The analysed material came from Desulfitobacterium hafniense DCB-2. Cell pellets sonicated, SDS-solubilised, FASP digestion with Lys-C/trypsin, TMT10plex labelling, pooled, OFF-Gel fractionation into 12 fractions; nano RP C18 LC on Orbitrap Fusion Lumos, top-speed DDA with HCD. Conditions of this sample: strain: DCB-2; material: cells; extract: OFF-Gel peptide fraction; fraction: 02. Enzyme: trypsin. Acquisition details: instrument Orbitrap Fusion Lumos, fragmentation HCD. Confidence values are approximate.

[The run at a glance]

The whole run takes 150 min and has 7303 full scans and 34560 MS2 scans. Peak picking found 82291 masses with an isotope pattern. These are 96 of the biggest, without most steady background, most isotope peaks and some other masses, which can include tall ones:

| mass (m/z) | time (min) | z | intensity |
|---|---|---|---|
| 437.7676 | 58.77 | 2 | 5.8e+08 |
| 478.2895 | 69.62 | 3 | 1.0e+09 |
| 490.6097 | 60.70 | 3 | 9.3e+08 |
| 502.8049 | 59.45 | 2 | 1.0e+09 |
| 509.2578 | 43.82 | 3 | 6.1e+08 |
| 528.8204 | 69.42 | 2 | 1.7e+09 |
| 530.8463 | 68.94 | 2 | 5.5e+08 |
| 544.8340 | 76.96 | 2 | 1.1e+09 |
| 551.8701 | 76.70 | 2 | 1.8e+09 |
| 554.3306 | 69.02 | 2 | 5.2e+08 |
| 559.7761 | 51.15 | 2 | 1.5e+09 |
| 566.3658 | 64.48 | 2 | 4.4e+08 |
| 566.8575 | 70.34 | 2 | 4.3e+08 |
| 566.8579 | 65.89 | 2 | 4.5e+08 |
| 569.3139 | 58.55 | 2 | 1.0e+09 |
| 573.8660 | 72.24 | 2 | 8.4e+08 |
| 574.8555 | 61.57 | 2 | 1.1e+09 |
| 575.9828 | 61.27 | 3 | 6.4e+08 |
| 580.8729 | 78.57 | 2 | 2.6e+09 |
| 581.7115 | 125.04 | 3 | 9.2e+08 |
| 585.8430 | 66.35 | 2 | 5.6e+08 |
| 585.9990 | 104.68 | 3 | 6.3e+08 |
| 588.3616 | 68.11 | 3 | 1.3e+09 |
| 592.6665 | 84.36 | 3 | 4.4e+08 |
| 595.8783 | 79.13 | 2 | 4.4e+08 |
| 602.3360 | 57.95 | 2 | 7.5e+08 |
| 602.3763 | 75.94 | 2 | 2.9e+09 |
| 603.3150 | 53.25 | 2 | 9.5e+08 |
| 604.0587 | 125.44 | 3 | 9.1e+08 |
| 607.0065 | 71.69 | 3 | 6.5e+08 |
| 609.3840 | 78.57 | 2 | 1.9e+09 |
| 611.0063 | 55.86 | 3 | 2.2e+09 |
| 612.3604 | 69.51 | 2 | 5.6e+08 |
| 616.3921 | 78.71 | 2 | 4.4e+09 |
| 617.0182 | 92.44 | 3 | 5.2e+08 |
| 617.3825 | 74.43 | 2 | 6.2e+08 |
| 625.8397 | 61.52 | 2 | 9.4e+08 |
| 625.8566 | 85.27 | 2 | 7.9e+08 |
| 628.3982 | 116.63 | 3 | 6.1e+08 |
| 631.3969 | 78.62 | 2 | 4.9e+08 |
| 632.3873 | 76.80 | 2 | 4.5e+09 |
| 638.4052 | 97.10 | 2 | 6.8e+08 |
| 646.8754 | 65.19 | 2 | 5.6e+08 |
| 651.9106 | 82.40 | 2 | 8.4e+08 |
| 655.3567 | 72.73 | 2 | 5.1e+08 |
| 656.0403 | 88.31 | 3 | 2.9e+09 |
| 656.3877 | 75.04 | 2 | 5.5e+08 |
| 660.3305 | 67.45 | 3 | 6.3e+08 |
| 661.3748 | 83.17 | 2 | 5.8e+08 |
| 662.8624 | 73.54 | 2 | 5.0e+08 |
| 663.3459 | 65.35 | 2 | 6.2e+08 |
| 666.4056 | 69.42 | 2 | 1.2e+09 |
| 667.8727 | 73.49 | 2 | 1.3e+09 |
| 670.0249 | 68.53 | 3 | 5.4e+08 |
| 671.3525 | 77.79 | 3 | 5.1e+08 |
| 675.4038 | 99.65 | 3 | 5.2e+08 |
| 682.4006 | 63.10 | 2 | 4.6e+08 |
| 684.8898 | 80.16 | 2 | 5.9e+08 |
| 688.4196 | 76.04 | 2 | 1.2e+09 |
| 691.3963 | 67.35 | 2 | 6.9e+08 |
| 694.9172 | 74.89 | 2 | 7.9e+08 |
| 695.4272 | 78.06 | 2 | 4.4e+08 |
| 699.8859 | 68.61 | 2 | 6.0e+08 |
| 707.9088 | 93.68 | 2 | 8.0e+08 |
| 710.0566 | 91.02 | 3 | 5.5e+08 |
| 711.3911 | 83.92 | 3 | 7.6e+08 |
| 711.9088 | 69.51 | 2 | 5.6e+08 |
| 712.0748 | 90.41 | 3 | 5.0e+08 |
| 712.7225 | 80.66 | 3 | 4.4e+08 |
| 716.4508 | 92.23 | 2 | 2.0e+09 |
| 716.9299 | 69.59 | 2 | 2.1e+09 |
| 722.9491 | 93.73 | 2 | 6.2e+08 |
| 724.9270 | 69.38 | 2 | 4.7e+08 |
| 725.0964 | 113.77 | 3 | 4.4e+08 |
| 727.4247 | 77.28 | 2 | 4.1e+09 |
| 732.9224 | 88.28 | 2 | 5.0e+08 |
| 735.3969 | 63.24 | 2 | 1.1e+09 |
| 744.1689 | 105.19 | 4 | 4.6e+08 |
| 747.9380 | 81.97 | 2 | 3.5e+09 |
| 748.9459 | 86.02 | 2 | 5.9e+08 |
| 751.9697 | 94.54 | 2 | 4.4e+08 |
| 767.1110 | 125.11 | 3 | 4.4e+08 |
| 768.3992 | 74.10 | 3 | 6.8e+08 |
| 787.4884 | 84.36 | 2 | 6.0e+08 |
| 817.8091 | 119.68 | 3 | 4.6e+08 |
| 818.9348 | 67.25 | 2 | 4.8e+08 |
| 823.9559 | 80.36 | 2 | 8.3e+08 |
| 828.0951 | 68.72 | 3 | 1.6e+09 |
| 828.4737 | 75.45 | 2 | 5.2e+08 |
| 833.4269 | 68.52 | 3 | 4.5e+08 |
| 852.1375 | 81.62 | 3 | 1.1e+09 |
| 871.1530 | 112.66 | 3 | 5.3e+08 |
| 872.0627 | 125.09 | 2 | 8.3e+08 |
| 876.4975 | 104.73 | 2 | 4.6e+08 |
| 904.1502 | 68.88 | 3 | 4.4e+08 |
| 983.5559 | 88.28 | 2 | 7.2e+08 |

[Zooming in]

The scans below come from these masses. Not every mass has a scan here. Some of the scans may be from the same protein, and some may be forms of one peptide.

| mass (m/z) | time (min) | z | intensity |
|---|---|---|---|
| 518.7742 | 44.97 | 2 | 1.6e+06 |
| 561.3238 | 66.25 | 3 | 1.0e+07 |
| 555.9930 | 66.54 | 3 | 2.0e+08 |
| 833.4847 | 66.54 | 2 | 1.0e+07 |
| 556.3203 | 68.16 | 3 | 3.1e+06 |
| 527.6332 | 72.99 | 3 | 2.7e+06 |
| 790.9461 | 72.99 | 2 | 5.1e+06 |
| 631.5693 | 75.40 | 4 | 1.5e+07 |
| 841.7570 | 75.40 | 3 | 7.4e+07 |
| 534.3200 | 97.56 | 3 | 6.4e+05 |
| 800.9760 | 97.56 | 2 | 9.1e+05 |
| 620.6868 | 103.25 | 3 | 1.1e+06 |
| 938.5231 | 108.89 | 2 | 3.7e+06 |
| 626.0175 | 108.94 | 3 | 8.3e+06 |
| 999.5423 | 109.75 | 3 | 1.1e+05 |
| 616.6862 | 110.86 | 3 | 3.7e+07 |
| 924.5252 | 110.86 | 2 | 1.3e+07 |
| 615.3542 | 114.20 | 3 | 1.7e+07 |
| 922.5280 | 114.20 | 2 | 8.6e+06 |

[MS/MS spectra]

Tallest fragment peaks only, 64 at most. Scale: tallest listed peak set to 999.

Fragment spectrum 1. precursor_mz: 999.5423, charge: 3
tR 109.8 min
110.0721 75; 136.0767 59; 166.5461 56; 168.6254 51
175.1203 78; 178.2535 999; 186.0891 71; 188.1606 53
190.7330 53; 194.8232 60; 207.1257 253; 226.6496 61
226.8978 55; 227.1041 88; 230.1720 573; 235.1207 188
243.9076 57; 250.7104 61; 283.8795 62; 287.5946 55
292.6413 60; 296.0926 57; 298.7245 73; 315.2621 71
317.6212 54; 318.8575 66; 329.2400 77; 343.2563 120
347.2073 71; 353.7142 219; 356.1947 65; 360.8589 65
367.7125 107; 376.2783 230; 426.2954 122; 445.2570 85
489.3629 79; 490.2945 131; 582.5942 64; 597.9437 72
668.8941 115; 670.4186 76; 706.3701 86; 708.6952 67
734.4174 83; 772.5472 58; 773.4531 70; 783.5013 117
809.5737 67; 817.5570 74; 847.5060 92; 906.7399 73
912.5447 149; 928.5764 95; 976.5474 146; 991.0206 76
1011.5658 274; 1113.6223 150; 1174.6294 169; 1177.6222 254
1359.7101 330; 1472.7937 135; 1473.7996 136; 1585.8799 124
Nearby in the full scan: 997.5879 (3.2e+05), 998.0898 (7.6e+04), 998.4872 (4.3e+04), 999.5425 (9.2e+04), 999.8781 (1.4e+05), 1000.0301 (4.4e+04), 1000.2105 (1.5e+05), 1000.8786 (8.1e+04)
Peptide matches: {"[+229.1629]-LM[+15.9949]PFIESNPHLLGQYPEILNQAAR": 0.99}
Protein: Electron-transferring-flavoprotein dehydrogenase (Dhaf_2774, B8FX79)
Peaks accounted for: 230.1720 tag ion | 1359.7101 y12 | 1011.5658 y9 | 1177.6222 b8 | 1174.6294 y10 | 1113.6223 b8-CH4SO | 912.5447 b6-CH4SO | 976.5474 b6 | 1473.7996 y13 isotope | 1472.7937 y13 | 490.2945 b2 | 1585.8799 y14 | 426.2954 b2-CH4SO | 343.2563 b1 | 783.5013 b5-CH4SO | 847.5060 b5 | 706.3701 b10^2+ | 445.2570 y4 | 734.4174 b4 | 175.1203 y1 | 670.4186 b4-CH4SO | 110.0721 H immonium | 315.2621 a1 | 356.1947 int LNQ | 136.0767 Y immonium

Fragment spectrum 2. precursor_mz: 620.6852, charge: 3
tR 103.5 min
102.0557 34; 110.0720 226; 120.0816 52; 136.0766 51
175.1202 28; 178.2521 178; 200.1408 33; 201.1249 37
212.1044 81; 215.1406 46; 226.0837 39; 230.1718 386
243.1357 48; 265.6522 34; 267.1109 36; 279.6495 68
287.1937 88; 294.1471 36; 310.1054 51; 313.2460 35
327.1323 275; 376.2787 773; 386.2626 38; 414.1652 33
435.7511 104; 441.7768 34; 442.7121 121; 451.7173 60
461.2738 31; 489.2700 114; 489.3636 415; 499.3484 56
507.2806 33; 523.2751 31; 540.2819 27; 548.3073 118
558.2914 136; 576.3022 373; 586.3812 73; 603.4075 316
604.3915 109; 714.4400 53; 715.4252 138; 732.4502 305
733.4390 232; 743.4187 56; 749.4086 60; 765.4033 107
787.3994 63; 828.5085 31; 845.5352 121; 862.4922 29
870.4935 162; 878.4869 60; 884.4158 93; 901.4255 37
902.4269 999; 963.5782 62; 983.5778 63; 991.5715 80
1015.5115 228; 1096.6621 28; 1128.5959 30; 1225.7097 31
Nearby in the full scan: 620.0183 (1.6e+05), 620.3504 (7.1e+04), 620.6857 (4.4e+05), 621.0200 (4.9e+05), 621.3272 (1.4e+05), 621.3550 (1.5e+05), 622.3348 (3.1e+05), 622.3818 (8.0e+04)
Peptide matches: {"[+229.1629]-GW[+15.9949]SPNDLLENLK[+229.1629]": 0.90}
Protein: Electron-transferring-flavoprotein dehydrogenase (Dhaf_2774, B8FX79)
Peaks accounted for: 902.4269 b6 | 376.2787 y1 | 489.3636 y2 | 230.1718 tag ion | 576.3022 b3 | 603.4075 y3 | 732.4502 y4 | 327.1323 int PND | 1015.5115 b7 | 715.4252 y4-NH3 | 558.2914 b3-H2O | 845.5352 y5 | 548.3073 a3 | 489.2700 b2 | 884.4158 b6-H2O | 287.1937 b1 | 212.1044 int PN | 586.3812 y3-NH3 | 787.3994 b5 | 714.4400 y4-H2O | 243.1357 int LE | 215.1406 int LE-CO | 102.0557 E immonium | 414.1652 int SPND | 828.5085 y5-NH3 | 461.2738 a2 | 1128.5959 b8

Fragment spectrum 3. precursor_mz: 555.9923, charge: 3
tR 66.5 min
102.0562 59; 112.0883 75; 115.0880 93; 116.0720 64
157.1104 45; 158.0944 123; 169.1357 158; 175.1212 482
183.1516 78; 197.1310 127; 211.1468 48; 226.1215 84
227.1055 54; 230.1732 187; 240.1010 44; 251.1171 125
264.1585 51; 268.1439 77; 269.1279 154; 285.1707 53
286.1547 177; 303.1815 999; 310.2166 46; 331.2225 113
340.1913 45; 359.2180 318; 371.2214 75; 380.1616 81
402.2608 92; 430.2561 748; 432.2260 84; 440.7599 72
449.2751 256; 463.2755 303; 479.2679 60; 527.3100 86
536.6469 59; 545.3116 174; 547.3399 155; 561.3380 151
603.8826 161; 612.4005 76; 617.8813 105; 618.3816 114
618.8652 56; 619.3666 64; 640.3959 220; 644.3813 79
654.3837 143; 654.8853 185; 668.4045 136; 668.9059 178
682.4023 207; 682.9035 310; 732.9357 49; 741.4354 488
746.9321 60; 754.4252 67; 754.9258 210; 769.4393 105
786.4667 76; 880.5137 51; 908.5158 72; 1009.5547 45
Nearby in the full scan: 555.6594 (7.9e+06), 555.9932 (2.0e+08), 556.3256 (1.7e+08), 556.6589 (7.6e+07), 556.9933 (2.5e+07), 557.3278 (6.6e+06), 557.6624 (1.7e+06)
Peptide matches: {"[+229.1629]-EAPLERPVIEQR": 0.99}
Protein: Electron-transferring-flavoprotein dehydrogenase (Dhaf_2774, B8FX79)
Peaks accounted for: 303.1815 y2 | 430.2561 b2 | 741.4354 y6 | 175.1212 y1 | 359.2180 b1 | 682.9035 b10^2+ isotope | 463.2755 b6^2+ | 449.2751 y7^2+ | 640.3959 b4 | 682.4023 b10^2+ | 230.1732 tag ion | 654.8853 y11^2+ isotope | 286.1547 y2-NH3 | 545.3116 y4 | 169.1357 int PV-CO | 561.3380 b8^2+ | 654.3837 y11^2+ | 197.1310 int PV | 158.0944 y1-NH3 | 618.3816 b9^2+ isotope | 331.2225 a1 | 617.8813 b9^2+ | 769.4393 b5 | 402.2608 a2 | 527.3100 b3 | 432.2260 y3 | 644.3813 y5 | 183.1516 int PL-CO | 612.4005 a4 | 371.2214 y6^2+ | 112.0883 R-NH3 immonium | 908.5158 b6-NH3 | 440.7599 y7-NH3^2+ | 619.3666 y10^2+ isotope | 102.0562 E immonium | 618.8652 y10^2+ | 285.1707 y2-H2O | 880.5137 y7-NH3 | 211.1468 int PL | 310.2166 int PVI | 1009.5547 y8-NH3 | 157.1104 y1-H2O | 340.1913 int PLE

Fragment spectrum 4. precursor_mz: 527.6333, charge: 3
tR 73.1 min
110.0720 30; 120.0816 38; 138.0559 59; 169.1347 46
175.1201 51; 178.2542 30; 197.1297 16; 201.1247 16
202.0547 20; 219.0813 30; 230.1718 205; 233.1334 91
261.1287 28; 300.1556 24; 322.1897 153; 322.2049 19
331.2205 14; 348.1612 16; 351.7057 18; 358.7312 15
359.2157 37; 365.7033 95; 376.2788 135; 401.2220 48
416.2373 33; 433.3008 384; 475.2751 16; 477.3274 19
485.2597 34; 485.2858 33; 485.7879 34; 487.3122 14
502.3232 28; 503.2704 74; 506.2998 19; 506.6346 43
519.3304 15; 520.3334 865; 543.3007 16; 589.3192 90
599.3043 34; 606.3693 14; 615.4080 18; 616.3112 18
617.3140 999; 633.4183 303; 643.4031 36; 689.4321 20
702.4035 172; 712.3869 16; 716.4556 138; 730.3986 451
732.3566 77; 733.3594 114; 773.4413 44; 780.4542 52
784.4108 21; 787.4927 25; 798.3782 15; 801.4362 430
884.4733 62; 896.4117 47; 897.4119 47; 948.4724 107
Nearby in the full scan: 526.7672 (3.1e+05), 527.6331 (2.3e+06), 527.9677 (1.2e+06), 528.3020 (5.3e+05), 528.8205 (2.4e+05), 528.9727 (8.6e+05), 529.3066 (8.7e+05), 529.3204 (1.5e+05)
Peptide matches: {"[+229.1629]-EGSNLAM[+15.9949]ISGK[+229.1629]": 0.99}
Protein: Electron-transferring-flavoprotein dehydrogenase (Dhaf_2774, B8FX79)
Peaks accounted for: 617.3140 b4 | 520.3334 y3 | 730.3986 b5 | 801.4362 b6 | 433.3008 y2 | 633.4183 y4 | 230.1718 tag ion | 702.4035 a5 | 716.4556 y5-CH4SO | 376.2788 y1 | 948.4724 b7 | 233.1334 int M[+15.9949]I-CO | 589.3192 a4 | 503.2704 b3 | 884.4733 b7-CH4SO | 780.4542 y5 | 773.4413 a6 | 359.2157 b1 | 485.2597 b3-H2O | 599.3043 b4-H2O | 416.2373 b2 | 219.0813 int AM[+15.9949] | 261.1287 int M[+15.9949]I | 502.3232 y3-H2O | 787.4927 y6-CH4SO | 784.4108 b6-NH3 | 506.2998 precursor-CH4SO^3+ | 615.4080 y4-H2O | 712.3869 b5-H2O | 201.1247 int IS | 348.1612 int M[+15.9949]IS | 475.2751 a3 | 331.2205 a1

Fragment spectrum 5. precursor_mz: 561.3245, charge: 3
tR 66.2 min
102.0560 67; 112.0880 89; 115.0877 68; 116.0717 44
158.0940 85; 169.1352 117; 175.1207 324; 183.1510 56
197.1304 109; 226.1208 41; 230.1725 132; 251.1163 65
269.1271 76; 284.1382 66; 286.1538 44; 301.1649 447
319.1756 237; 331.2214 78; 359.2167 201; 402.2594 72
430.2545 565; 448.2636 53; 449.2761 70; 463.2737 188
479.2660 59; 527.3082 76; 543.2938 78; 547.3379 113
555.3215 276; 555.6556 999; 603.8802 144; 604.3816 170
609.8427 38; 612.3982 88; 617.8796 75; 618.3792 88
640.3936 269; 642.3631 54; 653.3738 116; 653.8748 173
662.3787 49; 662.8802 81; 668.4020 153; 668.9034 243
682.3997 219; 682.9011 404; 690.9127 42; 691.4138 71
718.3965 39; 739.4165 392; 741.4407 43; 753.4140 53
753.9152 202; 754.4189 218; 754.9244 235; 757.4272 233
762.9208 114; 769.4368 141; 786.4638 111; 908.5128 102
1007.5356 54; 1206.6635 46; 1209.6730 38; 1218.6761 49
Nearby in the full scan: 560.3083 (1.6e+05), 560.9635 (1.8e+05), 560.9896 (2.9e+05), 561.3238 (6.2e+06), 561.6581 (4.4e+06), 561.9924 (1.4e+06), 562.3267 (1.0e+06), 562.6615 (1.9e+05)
Peptide matches: no reliable match

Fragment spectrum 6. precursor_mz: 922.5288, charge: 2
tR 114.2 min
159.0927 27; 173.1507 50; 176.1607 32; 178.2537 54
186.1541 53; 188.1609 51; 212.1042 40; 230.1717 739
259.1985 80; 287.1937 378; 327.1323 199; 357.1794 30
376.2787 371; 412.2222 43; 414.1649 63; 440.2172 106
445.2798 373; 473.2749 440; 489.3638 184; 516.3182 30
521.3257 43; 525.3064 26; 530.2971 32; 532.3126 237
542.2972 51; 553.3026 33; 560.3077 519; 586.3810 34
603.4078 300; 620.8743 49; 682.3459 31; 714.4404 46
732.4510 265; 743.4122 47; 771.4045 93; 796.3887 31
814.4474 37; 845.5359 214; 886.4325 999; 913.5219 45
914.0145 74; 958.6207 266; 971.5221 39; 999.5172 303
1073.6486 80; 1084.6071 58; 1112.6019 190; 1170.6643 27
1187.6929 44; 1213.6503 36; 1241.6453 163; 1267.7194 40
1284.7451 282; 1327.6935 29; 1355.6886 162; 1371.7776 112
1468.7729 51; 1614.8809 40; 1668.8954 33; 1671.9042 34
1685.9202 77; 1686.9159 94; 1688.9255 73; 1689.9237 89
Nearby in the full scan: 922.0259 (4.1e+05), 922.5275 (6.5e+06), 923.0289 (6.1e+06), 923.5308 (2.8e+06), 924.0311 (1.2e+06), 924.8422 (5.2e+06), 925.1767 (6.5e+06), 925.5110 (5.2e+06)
Compared with scan 2, the neutral mass is about 15.99 Da lighter. Recurring here: that scan's b1, y1, y2, y3, y4 and y5. Shifted by that mass: that scan's b2 to 473.2749, b3 to 560.3077, b5 to 771.4045, b6 to 886.4325, b7 to 999.5172.
Peptide matches: {"[+229.1629]-GWSPNDLLENLK[+229.1629]": 0.99}
Protein: Electron-transferring-flavoprotein dehydrogenase (Dhaf_2774, B8FX79)
Peaks accounted for: 886.4325 b6 | 230.1717 tag ion | 560.3077 b3 | 473.2749 b2 | 287.1937 b1 | 445.2798 a2 | 376.2787 y1 | 999.5172 b7 | 603.4078 y3 | 1284.7451 y9 | 958.6207 y6 | 732.4510 y4 | 532.3126 a3 | 845.5359 y5 | 327.1323 int PND | 1112.6019 b8 | 489.3638 y2 | 1241.6453 b9 | 1355.6886 b10 | 1371.7776 y10 | 440.2172 int PNDL | 771.4045 b5 | 1073.6486 y7 | 259.1985 a1 | 914.0145 precursor-NH3^2+ | 414.1649 int SPND | 1084.6071 a8 | 542.2972 b3-H2O | 1468.7729 b11 | 743.4122 a5 | 714.4404 y4-H2O | 913.5219 precursor-H2O^2+ | 1187.6929 y8 | 1267.7194 y9-NH3 | 212.1042 int PN | 971.5221 a7 | 1213.6503 a9 | 586.3810 y3-NH3 | 553.3026 int PNDLL | 682.3459 int PNDLLE | 357.1794 int LEN | 1327.6935 a10 | 159.0927 W immonium | 1170.6643 y8-NH3

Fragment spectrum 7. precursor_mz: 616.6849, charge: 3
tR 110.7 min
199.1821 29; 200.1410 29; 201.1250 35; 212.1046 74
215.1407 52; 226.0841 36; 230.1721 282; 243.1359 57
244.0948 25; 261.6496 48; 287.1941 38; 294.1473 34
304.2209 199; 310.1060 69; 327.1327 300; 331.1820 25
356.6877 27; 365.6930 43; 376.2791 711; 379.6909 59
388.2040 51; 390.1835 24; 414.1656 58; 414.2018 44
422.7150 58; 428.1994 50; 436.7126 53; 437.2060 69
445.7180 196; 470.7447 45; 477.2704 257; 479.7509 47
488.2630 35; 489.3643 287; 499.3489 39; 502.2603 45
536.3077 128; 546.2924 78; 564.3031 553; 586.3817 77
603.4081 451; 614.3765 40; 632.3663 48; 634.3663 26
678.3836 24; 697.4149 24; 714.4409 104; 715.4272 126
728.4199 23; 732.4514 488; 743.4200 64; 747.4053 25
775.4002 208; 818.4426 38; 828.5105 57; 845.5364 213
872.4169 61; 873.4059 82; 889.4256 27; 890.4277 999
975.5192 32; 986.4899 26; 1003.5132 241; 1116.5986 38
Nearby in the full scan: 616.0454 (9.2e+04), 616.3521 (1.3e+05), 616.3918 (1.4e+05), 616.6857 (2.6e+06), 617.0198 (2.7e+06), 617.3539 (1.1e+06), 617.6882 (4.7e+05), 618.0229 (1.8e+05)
Relative to scan 6, the neutral mass is about 3.99 Da heavier. Recurring here: that scan's b1, y1, y2, y3, y4 and y5. Moved by the same mass: that scan's b2 to 477.2704, b3 to 564.3031, b5 to 775.4002, b6 to 890.4277, b7 to 1003.5132.
Peptide matches: {"[+229.1629]-GW[+3.9949]SPNDLLENLK[+229.1629]": 0.90}
Protein: Electron-transferring-flavoprotein dehydrogenase (Dhaf_2774, B8FX79)
Peaks accounted for: 890.4277 b6 | 376.2791 y1 | 564.3031 b3 | 732.4514 y4 | 603.4081 y3 | 327.1327 int PND | 489.3643 y2 | 230.1721 tag ion | 477.2704 b2 | 1003.5132 b7 | 845.5364 y5 | 775.4002 b5 | 536.3077 a3 | 715.4272 y4-NH3 | 714.4409 y4-H2O | 873.4059 b6-NH3 | 546.2924 b3-H2O | 586.3817 y3-NH3 | 212.1046 int PN | 872.4169 b6-H2O | 414.1656 int SPND | 243.1359 int LE | 828.5105 y5-NH3 | 215.1407 int LE-CO | 1116.5986 b8 | 287.1941 b1 | 226.0841 int EN-H2O | 975.5192 a7 | 634.3663 y9-NH3^2+ | 986.4899 b7-NH3 | 747.4053 a5 | 244.0948 int EN

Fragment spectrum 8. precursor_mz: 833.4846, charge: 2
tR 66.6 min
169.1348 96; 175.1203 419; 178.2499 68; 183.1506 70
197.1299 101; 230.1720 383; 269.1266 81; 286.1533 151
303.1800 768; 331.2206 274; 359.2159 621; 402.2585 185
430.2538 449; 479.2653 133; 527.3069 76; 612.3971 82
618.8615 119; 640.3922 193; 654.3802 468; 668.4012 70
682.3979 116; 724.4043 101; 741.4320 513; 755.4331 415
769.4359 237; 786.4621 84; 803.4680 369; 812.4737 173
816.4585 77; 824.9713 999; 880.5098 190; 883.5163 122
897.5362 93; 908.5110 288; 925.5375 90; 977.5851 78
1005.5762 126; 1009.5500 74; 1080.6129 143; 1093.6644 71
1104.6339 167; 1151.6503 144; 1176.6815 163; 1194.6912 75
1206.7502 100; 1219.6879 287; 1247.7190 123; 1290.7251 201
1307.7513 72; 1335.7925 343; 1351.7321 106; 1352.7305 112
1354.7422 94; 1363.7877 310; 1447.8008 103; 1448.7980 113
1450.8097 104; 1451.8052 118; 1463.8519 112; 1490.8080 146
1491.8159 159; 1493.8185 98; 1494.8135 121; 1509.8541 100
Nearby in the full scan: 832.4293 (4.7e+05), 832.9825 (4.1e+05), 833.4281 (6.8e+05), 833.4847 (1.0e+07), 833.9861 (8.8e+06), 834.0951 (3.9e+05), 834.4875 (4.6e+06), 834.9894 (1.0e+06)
Same neutral mass as scan 3, at another charge and at about the same time. Shared peaks include scan 3's b4, b5, b10^2+, y1, y2, y6, y10^2+ and y11^2+.
Peptide matches: {"[+229.1629]-EAPLERPVIEQR": 0.99}
Protein: Electron-transferring-flavoprotein dehydrogenase (Dhaf_2774, B8FX79)
Peaks accounted for: 824.9713 precursor-NH3^2+ | 303.1800 y2 | 359.2159 b1 | 741.4320 y6 | 654.3802 y11^2+ | 430.2538 b2 | 175.1203 y1 | 230.1720 tag ion | 1335.7925 a10 | 1363.7877 b10 | 908.5110 b6-NH3 | 1219.6879 y10-NH3 | 331.2206 a1 | 769.4359 b5 | 1290.7251 y11-NH3 | 640.3922 b4 | 880.5098 y7-NH3 | 402.2585 a2 | 1104.6339 b8-NH3 | 286.1533 y2-NH3 | 618.8615 y10^2+ | 682.3979 b10^2+ | 197.1299 int PV | 724.4043 y6-NH3 | 169.1348 int PV-CO | 897.5362 y7 | 925.5375 b6 | 612.3971 a4 | 527.3069 b3 | 1009.5500 y8-NH3 | 1307.7513 y11

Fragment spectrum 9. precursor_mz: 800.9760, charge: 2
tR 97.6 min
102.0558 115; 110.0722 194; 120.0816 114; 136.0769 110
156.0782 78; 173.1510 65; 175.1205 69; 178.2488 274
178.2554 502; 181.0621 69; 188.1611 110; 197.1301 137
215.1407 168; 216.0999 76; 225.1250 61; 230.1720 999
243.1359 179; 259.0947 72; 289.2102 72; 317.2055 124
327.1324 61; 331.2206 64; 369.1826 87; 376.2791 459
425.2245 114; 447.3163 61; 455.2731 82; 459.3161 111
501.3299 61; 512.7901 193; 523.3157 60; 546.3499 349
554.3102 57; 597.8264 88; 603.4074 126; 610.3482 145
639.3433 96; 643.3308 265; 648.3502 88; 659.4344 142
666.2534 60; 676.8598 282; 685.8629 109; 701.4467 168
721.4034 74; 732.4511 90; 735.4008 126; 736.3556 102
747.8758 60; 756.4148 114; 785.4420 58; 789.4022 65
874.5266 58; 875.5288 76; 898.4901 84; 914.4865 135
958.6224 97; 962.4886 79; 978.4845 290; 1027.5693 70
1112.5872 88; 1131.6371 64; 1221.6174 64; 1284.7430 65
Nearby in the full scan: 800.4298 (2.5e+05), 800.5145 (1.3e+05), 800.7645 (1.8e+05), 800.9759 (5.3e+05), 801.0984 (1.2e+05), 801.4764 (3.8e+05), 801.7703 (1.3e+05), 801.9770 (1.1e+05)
Against scan 6, the neutral mass is about 243.11 Da lighter. The peaks in common include scan 6's y1, y3, y4, y6 and y9. Shifted by that mass: that scan's b3 to 317.2055 (b1 here), b6 to 643.3308 (b4 here), b7 to 756.4148 (b5 here), b10 to 1112.5872 (b8 here).
Peptide matches: {"[+229.1629]-SPNDLLENLK[+229.1629]": 0.99}
Protein: Electron-transferring-flavoprotein dehydrogenase (Dhaf_2774, B8FX79)
Peaks accounted for: 230.1720 tag ion | 376.2791 y1 | 643.3308 b4 | 603.4074 y3 | 317.2055 b1 | 102.0558 E immonium | 756.4148 b5 | 958.6224 y6 | 732.4511 y4 | 1112.5872 b8 | 289.2102 a1 | 1284.7430 y9

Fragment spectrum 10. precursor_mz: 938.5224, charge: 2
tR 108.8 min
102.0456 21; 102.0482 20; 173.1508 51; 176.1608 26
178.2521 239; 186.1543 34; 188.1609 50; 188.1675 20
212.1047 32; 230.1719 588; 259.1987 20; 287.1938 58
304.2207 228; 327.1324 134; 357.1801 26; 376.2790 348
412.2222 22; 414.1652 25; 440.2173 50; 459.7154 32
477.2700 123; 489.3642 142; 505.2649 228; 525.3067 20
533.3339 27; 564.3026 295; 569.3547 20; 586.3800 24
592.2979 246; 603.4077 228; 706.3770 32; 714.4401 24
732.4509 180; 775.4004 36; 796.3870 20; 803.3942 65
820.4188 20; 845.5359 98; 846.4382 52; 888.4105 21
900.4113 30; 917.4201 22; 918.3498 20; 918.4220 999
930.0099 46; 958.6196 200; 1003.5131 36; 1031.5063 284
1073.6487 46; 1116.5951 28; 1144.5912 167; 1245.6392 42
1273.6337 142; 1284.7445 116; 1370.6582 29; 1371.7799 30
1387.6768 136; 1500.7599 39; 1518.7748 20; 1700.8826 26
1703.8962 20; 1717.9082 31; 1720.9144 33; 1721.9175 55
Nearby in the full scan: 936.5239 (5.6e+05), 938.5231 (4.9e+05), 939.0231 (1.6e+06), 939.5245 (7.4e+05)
Against scan 6, the neutral mass is about 31.99 Da heavier. Recurring here: that scan's y2, y3, y4, y5, y6, y7, y9 and y10. Moved by the same mass: that scan's b2 to 505.2649, b3 to 592.2979, b5 to 803.3942, b6 to 918.4220, b7 to 1031.5063.
Peptide matches: {"[+229.1629]-GW[+31.9898]SPNDLLENLK[+229.1629]": 0.90}
Protein: Electron-transferring-flavoprotein dehydrogenase (Dhaf_2774, B8FX79)
Peaks accounted for: 918.4220 b6 | 230.1719 tag ion | 376.2790 y1 | 564.3026 a3 | 1031.5063 b7 | 592.2979 b3 | 603.4077 y3 | 505.2649 b2 | 958.6196 y6 | 732.4509 y4 | 1144.5912 b8 | 489.3642 y2 | 1273.6337 b9 | 1387.6768 b10 | 327.1324 int PND | 477.2700 a2 | 1284.7445 y9 | 845.5359 y5 | 803.3942 b5 | 287.1938 b1 | 440.2173 int PNDL | 930.0099 precursor-NH3^2+ | 1073.6487 y7 | 1245.6392 a9 | 1500.7599 b11 | 1003.5131 a7 | 775.4004 a5 | 212.1047 int PN | 1371.7799 y10 | 900.4113 b6-H2O | 1370.6582 b10-NH3 | 1116.5951 a8 | 357.1801 int LEN | 414.1652 int SPND | 714.4401 y4-H2O | 586.3800 y3-NH3 | 259.1987 a1

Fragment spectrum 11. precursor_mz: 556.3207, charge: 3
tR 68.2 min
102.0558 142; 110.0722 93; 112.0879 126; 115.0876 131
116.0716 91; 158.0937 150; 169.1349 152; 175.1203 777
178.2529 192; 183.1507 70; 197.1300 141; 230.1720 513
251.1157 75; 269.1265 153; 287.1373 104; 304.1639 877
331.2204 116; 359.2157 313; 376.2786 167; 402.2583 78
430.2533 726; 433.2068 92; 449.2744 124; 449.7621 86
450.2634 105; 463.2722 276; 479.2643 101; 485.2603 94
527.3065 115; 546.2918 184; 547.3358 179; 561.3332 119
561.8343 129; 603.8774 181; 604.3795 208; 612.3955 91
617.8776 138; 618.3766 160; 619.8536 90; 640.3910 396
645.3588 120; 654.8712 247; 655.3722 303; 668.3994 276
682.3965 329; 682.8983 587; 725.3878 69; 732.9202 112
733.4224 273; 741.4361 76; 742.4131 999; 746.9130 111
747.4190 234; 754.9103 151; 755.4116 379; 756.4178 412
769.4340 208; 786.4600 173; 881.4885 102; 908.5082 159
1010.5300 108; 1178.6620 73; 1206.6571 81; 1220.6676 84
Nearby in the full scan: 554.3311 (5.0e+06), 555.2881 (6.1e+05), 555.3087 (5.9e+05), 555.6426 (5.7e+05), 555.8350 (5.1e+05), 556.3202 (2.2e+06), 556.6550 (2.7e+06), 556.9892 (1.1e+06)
Relative to scan 3, this peptide measures about 0.99 Da heavier. The peaks in common include that scan's b3, b4, b5, b6^2+, b8^2+, b9^2+, b10^2+ and y1. Moved by the same mass: scan 3's y2 to 304.1639, y3 to 433.2068, y4 to 546.2918, y5 to 645.3588, y6 to 742.4131.
Peptide matches: {"[+229.1629]-EAPLERPVIEQ[+0.9840]R": 0.99}
Protein: Electron-transferring-flavoprotein dehydrogenase (Dhaf_2774, B8FX79)
Peaks accounted for: 742.4131 y6 | 304.1639 y2 | 175.1203 y1 | 430.2533 b2 | 230.1720 tag ion | 640.3910 b4 | 682.3965 b10^2+ | 359.2157 b1 | 655.3722 y11^2+ isotope | 463.2722 b6^2+ | 654.8712 y11^2+ | 769.4340 b5 | 546.2918 y4 | 618.3766 b9^2+ isotope | 908.5082 b6-NH3 | 169.1349 int PV-CO | 158.0937 y1-NH3 | 102.0558 E immonium | 197.1300 int PV | 617.8776 b9^2+ | 561.8343 b8^2+ isotope | 112.0879 R-NH3 immonium | 645.3588 y5 | 561.3332 b8^2+ | 331.2204 a1 | 527.3065 b3 | 746.9130 b11^2+ | 1010.5300 y8-NH3 | 287.1373 y2-NH3 | 881.4885 y7-NH3 | 433.2068 y3 | 612.3955 a4 | 449.7621 y7^2+ | 1220.6676 y10-NH3 | 402.2583 a2 | 741.4361 a5 | 725.3878 y6-NH3

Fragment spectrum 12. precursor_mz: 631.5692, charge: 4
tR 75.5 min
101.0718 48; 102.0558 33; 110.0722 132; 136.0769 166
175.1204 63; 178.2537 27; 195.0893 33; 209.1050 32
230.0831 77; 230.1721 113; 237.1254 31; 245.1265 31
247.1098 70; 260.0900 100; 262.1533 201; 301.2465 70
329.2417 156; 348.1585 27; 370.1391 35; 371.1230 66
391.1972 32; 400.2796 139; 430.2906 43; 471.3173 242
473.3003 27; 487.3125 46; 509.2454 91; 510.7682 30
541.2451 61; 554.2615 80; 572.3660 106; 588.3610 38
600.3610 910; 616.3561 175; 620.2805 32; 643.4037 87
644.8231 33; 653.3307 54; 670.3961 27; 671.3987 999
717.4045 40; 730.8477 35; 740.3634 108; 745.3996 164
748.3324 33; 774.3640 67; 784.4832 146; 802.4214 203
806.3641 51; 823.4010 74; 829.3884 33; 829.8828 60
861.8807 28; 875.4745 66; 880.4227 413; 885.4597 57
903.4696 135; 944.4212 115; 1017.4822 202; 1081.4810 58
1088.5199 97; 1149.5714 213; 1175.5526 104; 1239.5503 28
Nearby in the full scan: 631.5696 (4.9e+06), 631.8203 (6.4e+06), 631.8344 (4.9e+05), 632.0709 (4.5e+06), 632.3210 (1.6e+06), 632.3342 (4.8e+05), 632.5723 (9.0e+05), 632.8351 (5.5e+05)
Peptide matches: {"[+229.1629]-VAAEAIQSGDLSAHGM[+15.9949]SVYESR": 0.99}
Protein: Electron-transferring-flavoprotein dehydrogenase (Dhaf_2774, B8FX79)
Peaks accounted for: 671.3987 b5 | 600.3610 b4 | 880.4227 y8-CH4SO | 471.3173 b3 | 1017.4822 y9-CH4SO | 262.1533 y2 | 136.0769 Y immonium | 329.2417 b1 | 784.4832 b6 | 400.2796 b2 | 110.0722 H immonium | 944.4212 y8 | 230.1721 tag ion | 740.3634 y6 | 572.3660 a4 | 1175.5526 y11-CH4SO | 260.0900 int SGD | 1088.5199 y10-CH4SO | 509.2454 y9-CH4SO^2+ | 643.4037 a5 | 554.2615 y4 | 823.4010 y7-CH4SO | 301.2465 a1 | 774.3640 y15-CH4SO^2+ | 175.1204 y1 | 541.2451 y9^2+ | 1081.4810 y9 | 653.3307 y5 | 806.3641 y15^2+ | 101.0718 Q immonium | 195.0893 int HG | 102.0558 E immonium | 391.1972 y3 | 620.2805 y11^2+ | 209.1050 int AH | 245.1265 y2-NH3 | 861.8807 y16-NH3^2+ | 1239.5503 y11

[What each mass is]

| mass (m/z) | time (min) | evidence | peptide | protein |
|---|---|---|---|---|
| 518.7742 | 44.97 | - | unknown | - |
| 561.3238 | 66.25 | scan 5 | unknown | - |
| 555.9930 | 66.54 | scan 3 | [+229.1629]-EAPLERPVIEQR | Electron-transferring-flavoprotein dehydrogenase (B8FX79) |
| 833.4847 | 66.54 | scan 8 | [+229.1629]-EAPLERPVIEQR | Electron-transferring-flavoprotein dehydrogenase (B8FX79) |
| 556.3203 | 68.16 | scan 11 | [+229.1629]-EAPLERPVIEQ[+0.9840]R | Electron-transferring-flavoprotein dehydrogenase (B8FX79) |
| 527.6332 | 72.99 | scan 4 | [+229.1629]-EGSNLAM[+15.9949]ISGK[+229.1629] | Electron-transferring-flavoprotein dehydrogenase (B8FX79) |
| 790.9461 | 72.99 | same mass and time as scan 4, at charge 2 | [+229.1629]-EGSNLAM[+15.9949]ISGK[+229.1629] | Electron-transferring-flavoprotein dehydrogenase (B8FX79) |
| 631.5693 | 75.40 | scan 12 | [+229.1629]-VAAEAIQSGDLSAHGM[+15.9949]SVYESR | Electron-transferring-flavoprotein dehydrogenase (B8FX79) |
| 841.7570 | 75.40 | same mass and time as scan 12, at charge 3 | [+229.1629]-VAAEAIQSGDLSAHGM[+15.9949]SVYESR | Electron-transferring-flavoprotein dehydrogenase (B8FX79) |
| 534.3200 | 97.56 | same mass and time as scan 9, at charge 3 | [+229.1629]-SPNDLLENLK[+229.1629] | Electron-transferring-flavoprotein dehydrogenase (B8FX79) |
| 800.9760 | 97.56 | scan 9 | [+229.1629]-SPNDLLENLK[+229.1629] | Electron-transferring-flavoprotein dehydrogenase (B8FX79) |
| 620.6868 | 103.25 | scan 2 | [+229.1629]-GW[+15.9949]SPNDLLENLK[+229.1629] | Electron-transferring-flavoprotein dehydrogenase (B8FX79) |
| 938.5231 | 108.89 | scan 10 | [+229.1629]-GW[+31.9898]SPNDLLENLK[+229.1629] | Electron-transferring-flavoprotein dehydrogenase (B8FX79) |
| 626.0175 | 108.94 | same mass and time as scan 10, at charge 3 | [+229.1629]-GW[+31.9898]SPNDLLENLK[+229.1629] | Electron-transferring-flavoprotein dehydrogenase (B8FX79) |
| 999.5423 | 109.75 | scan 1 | [+229.1629]-LM[+15.9949]PFIESNPHLLGQYPEILNQAAR | Electron-transferring-flavoprotein dehydrogenase (B8FX79) |
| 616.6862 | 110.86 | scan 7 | [+229.1629]-GW[+3.9949]SPNDLLENLK[+229.1629] | Electron-transferring-flavoprotein dehydrogenase (B8FX79) |
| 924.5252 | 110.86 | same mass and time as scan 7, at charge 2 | [+229.1629]-GW[+3.9949]SPNDLLENLK[+229.1629] | Electron-transferring-flavoprotein dehydrogenase (B8FX79) |
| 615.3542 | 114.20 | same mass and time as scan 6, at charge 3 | [+229.1629]-GWSPNDLLENLK[+229.1629] | Electron-transferring-flavoprotein dehydrogenase (B8FX79) |
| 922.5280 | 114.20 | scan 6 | [+229.1629]-GWSPNDLLENLK[+229.1629] | Electron-transferring-flavoprotein dehydrogenase (B8FX79) |

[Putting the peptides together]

- Scans 1, 2, 3, 4, 6, 7, 8, 9, 10, 11 and 12: 6 peptides of Electron-transferring-flavoprotein dehydrogenase (Dhaf_2774, B8FX79). These scans cover residues 63-74, 248-259, 313-323, 328-349 and 365-388 of its 430 residues.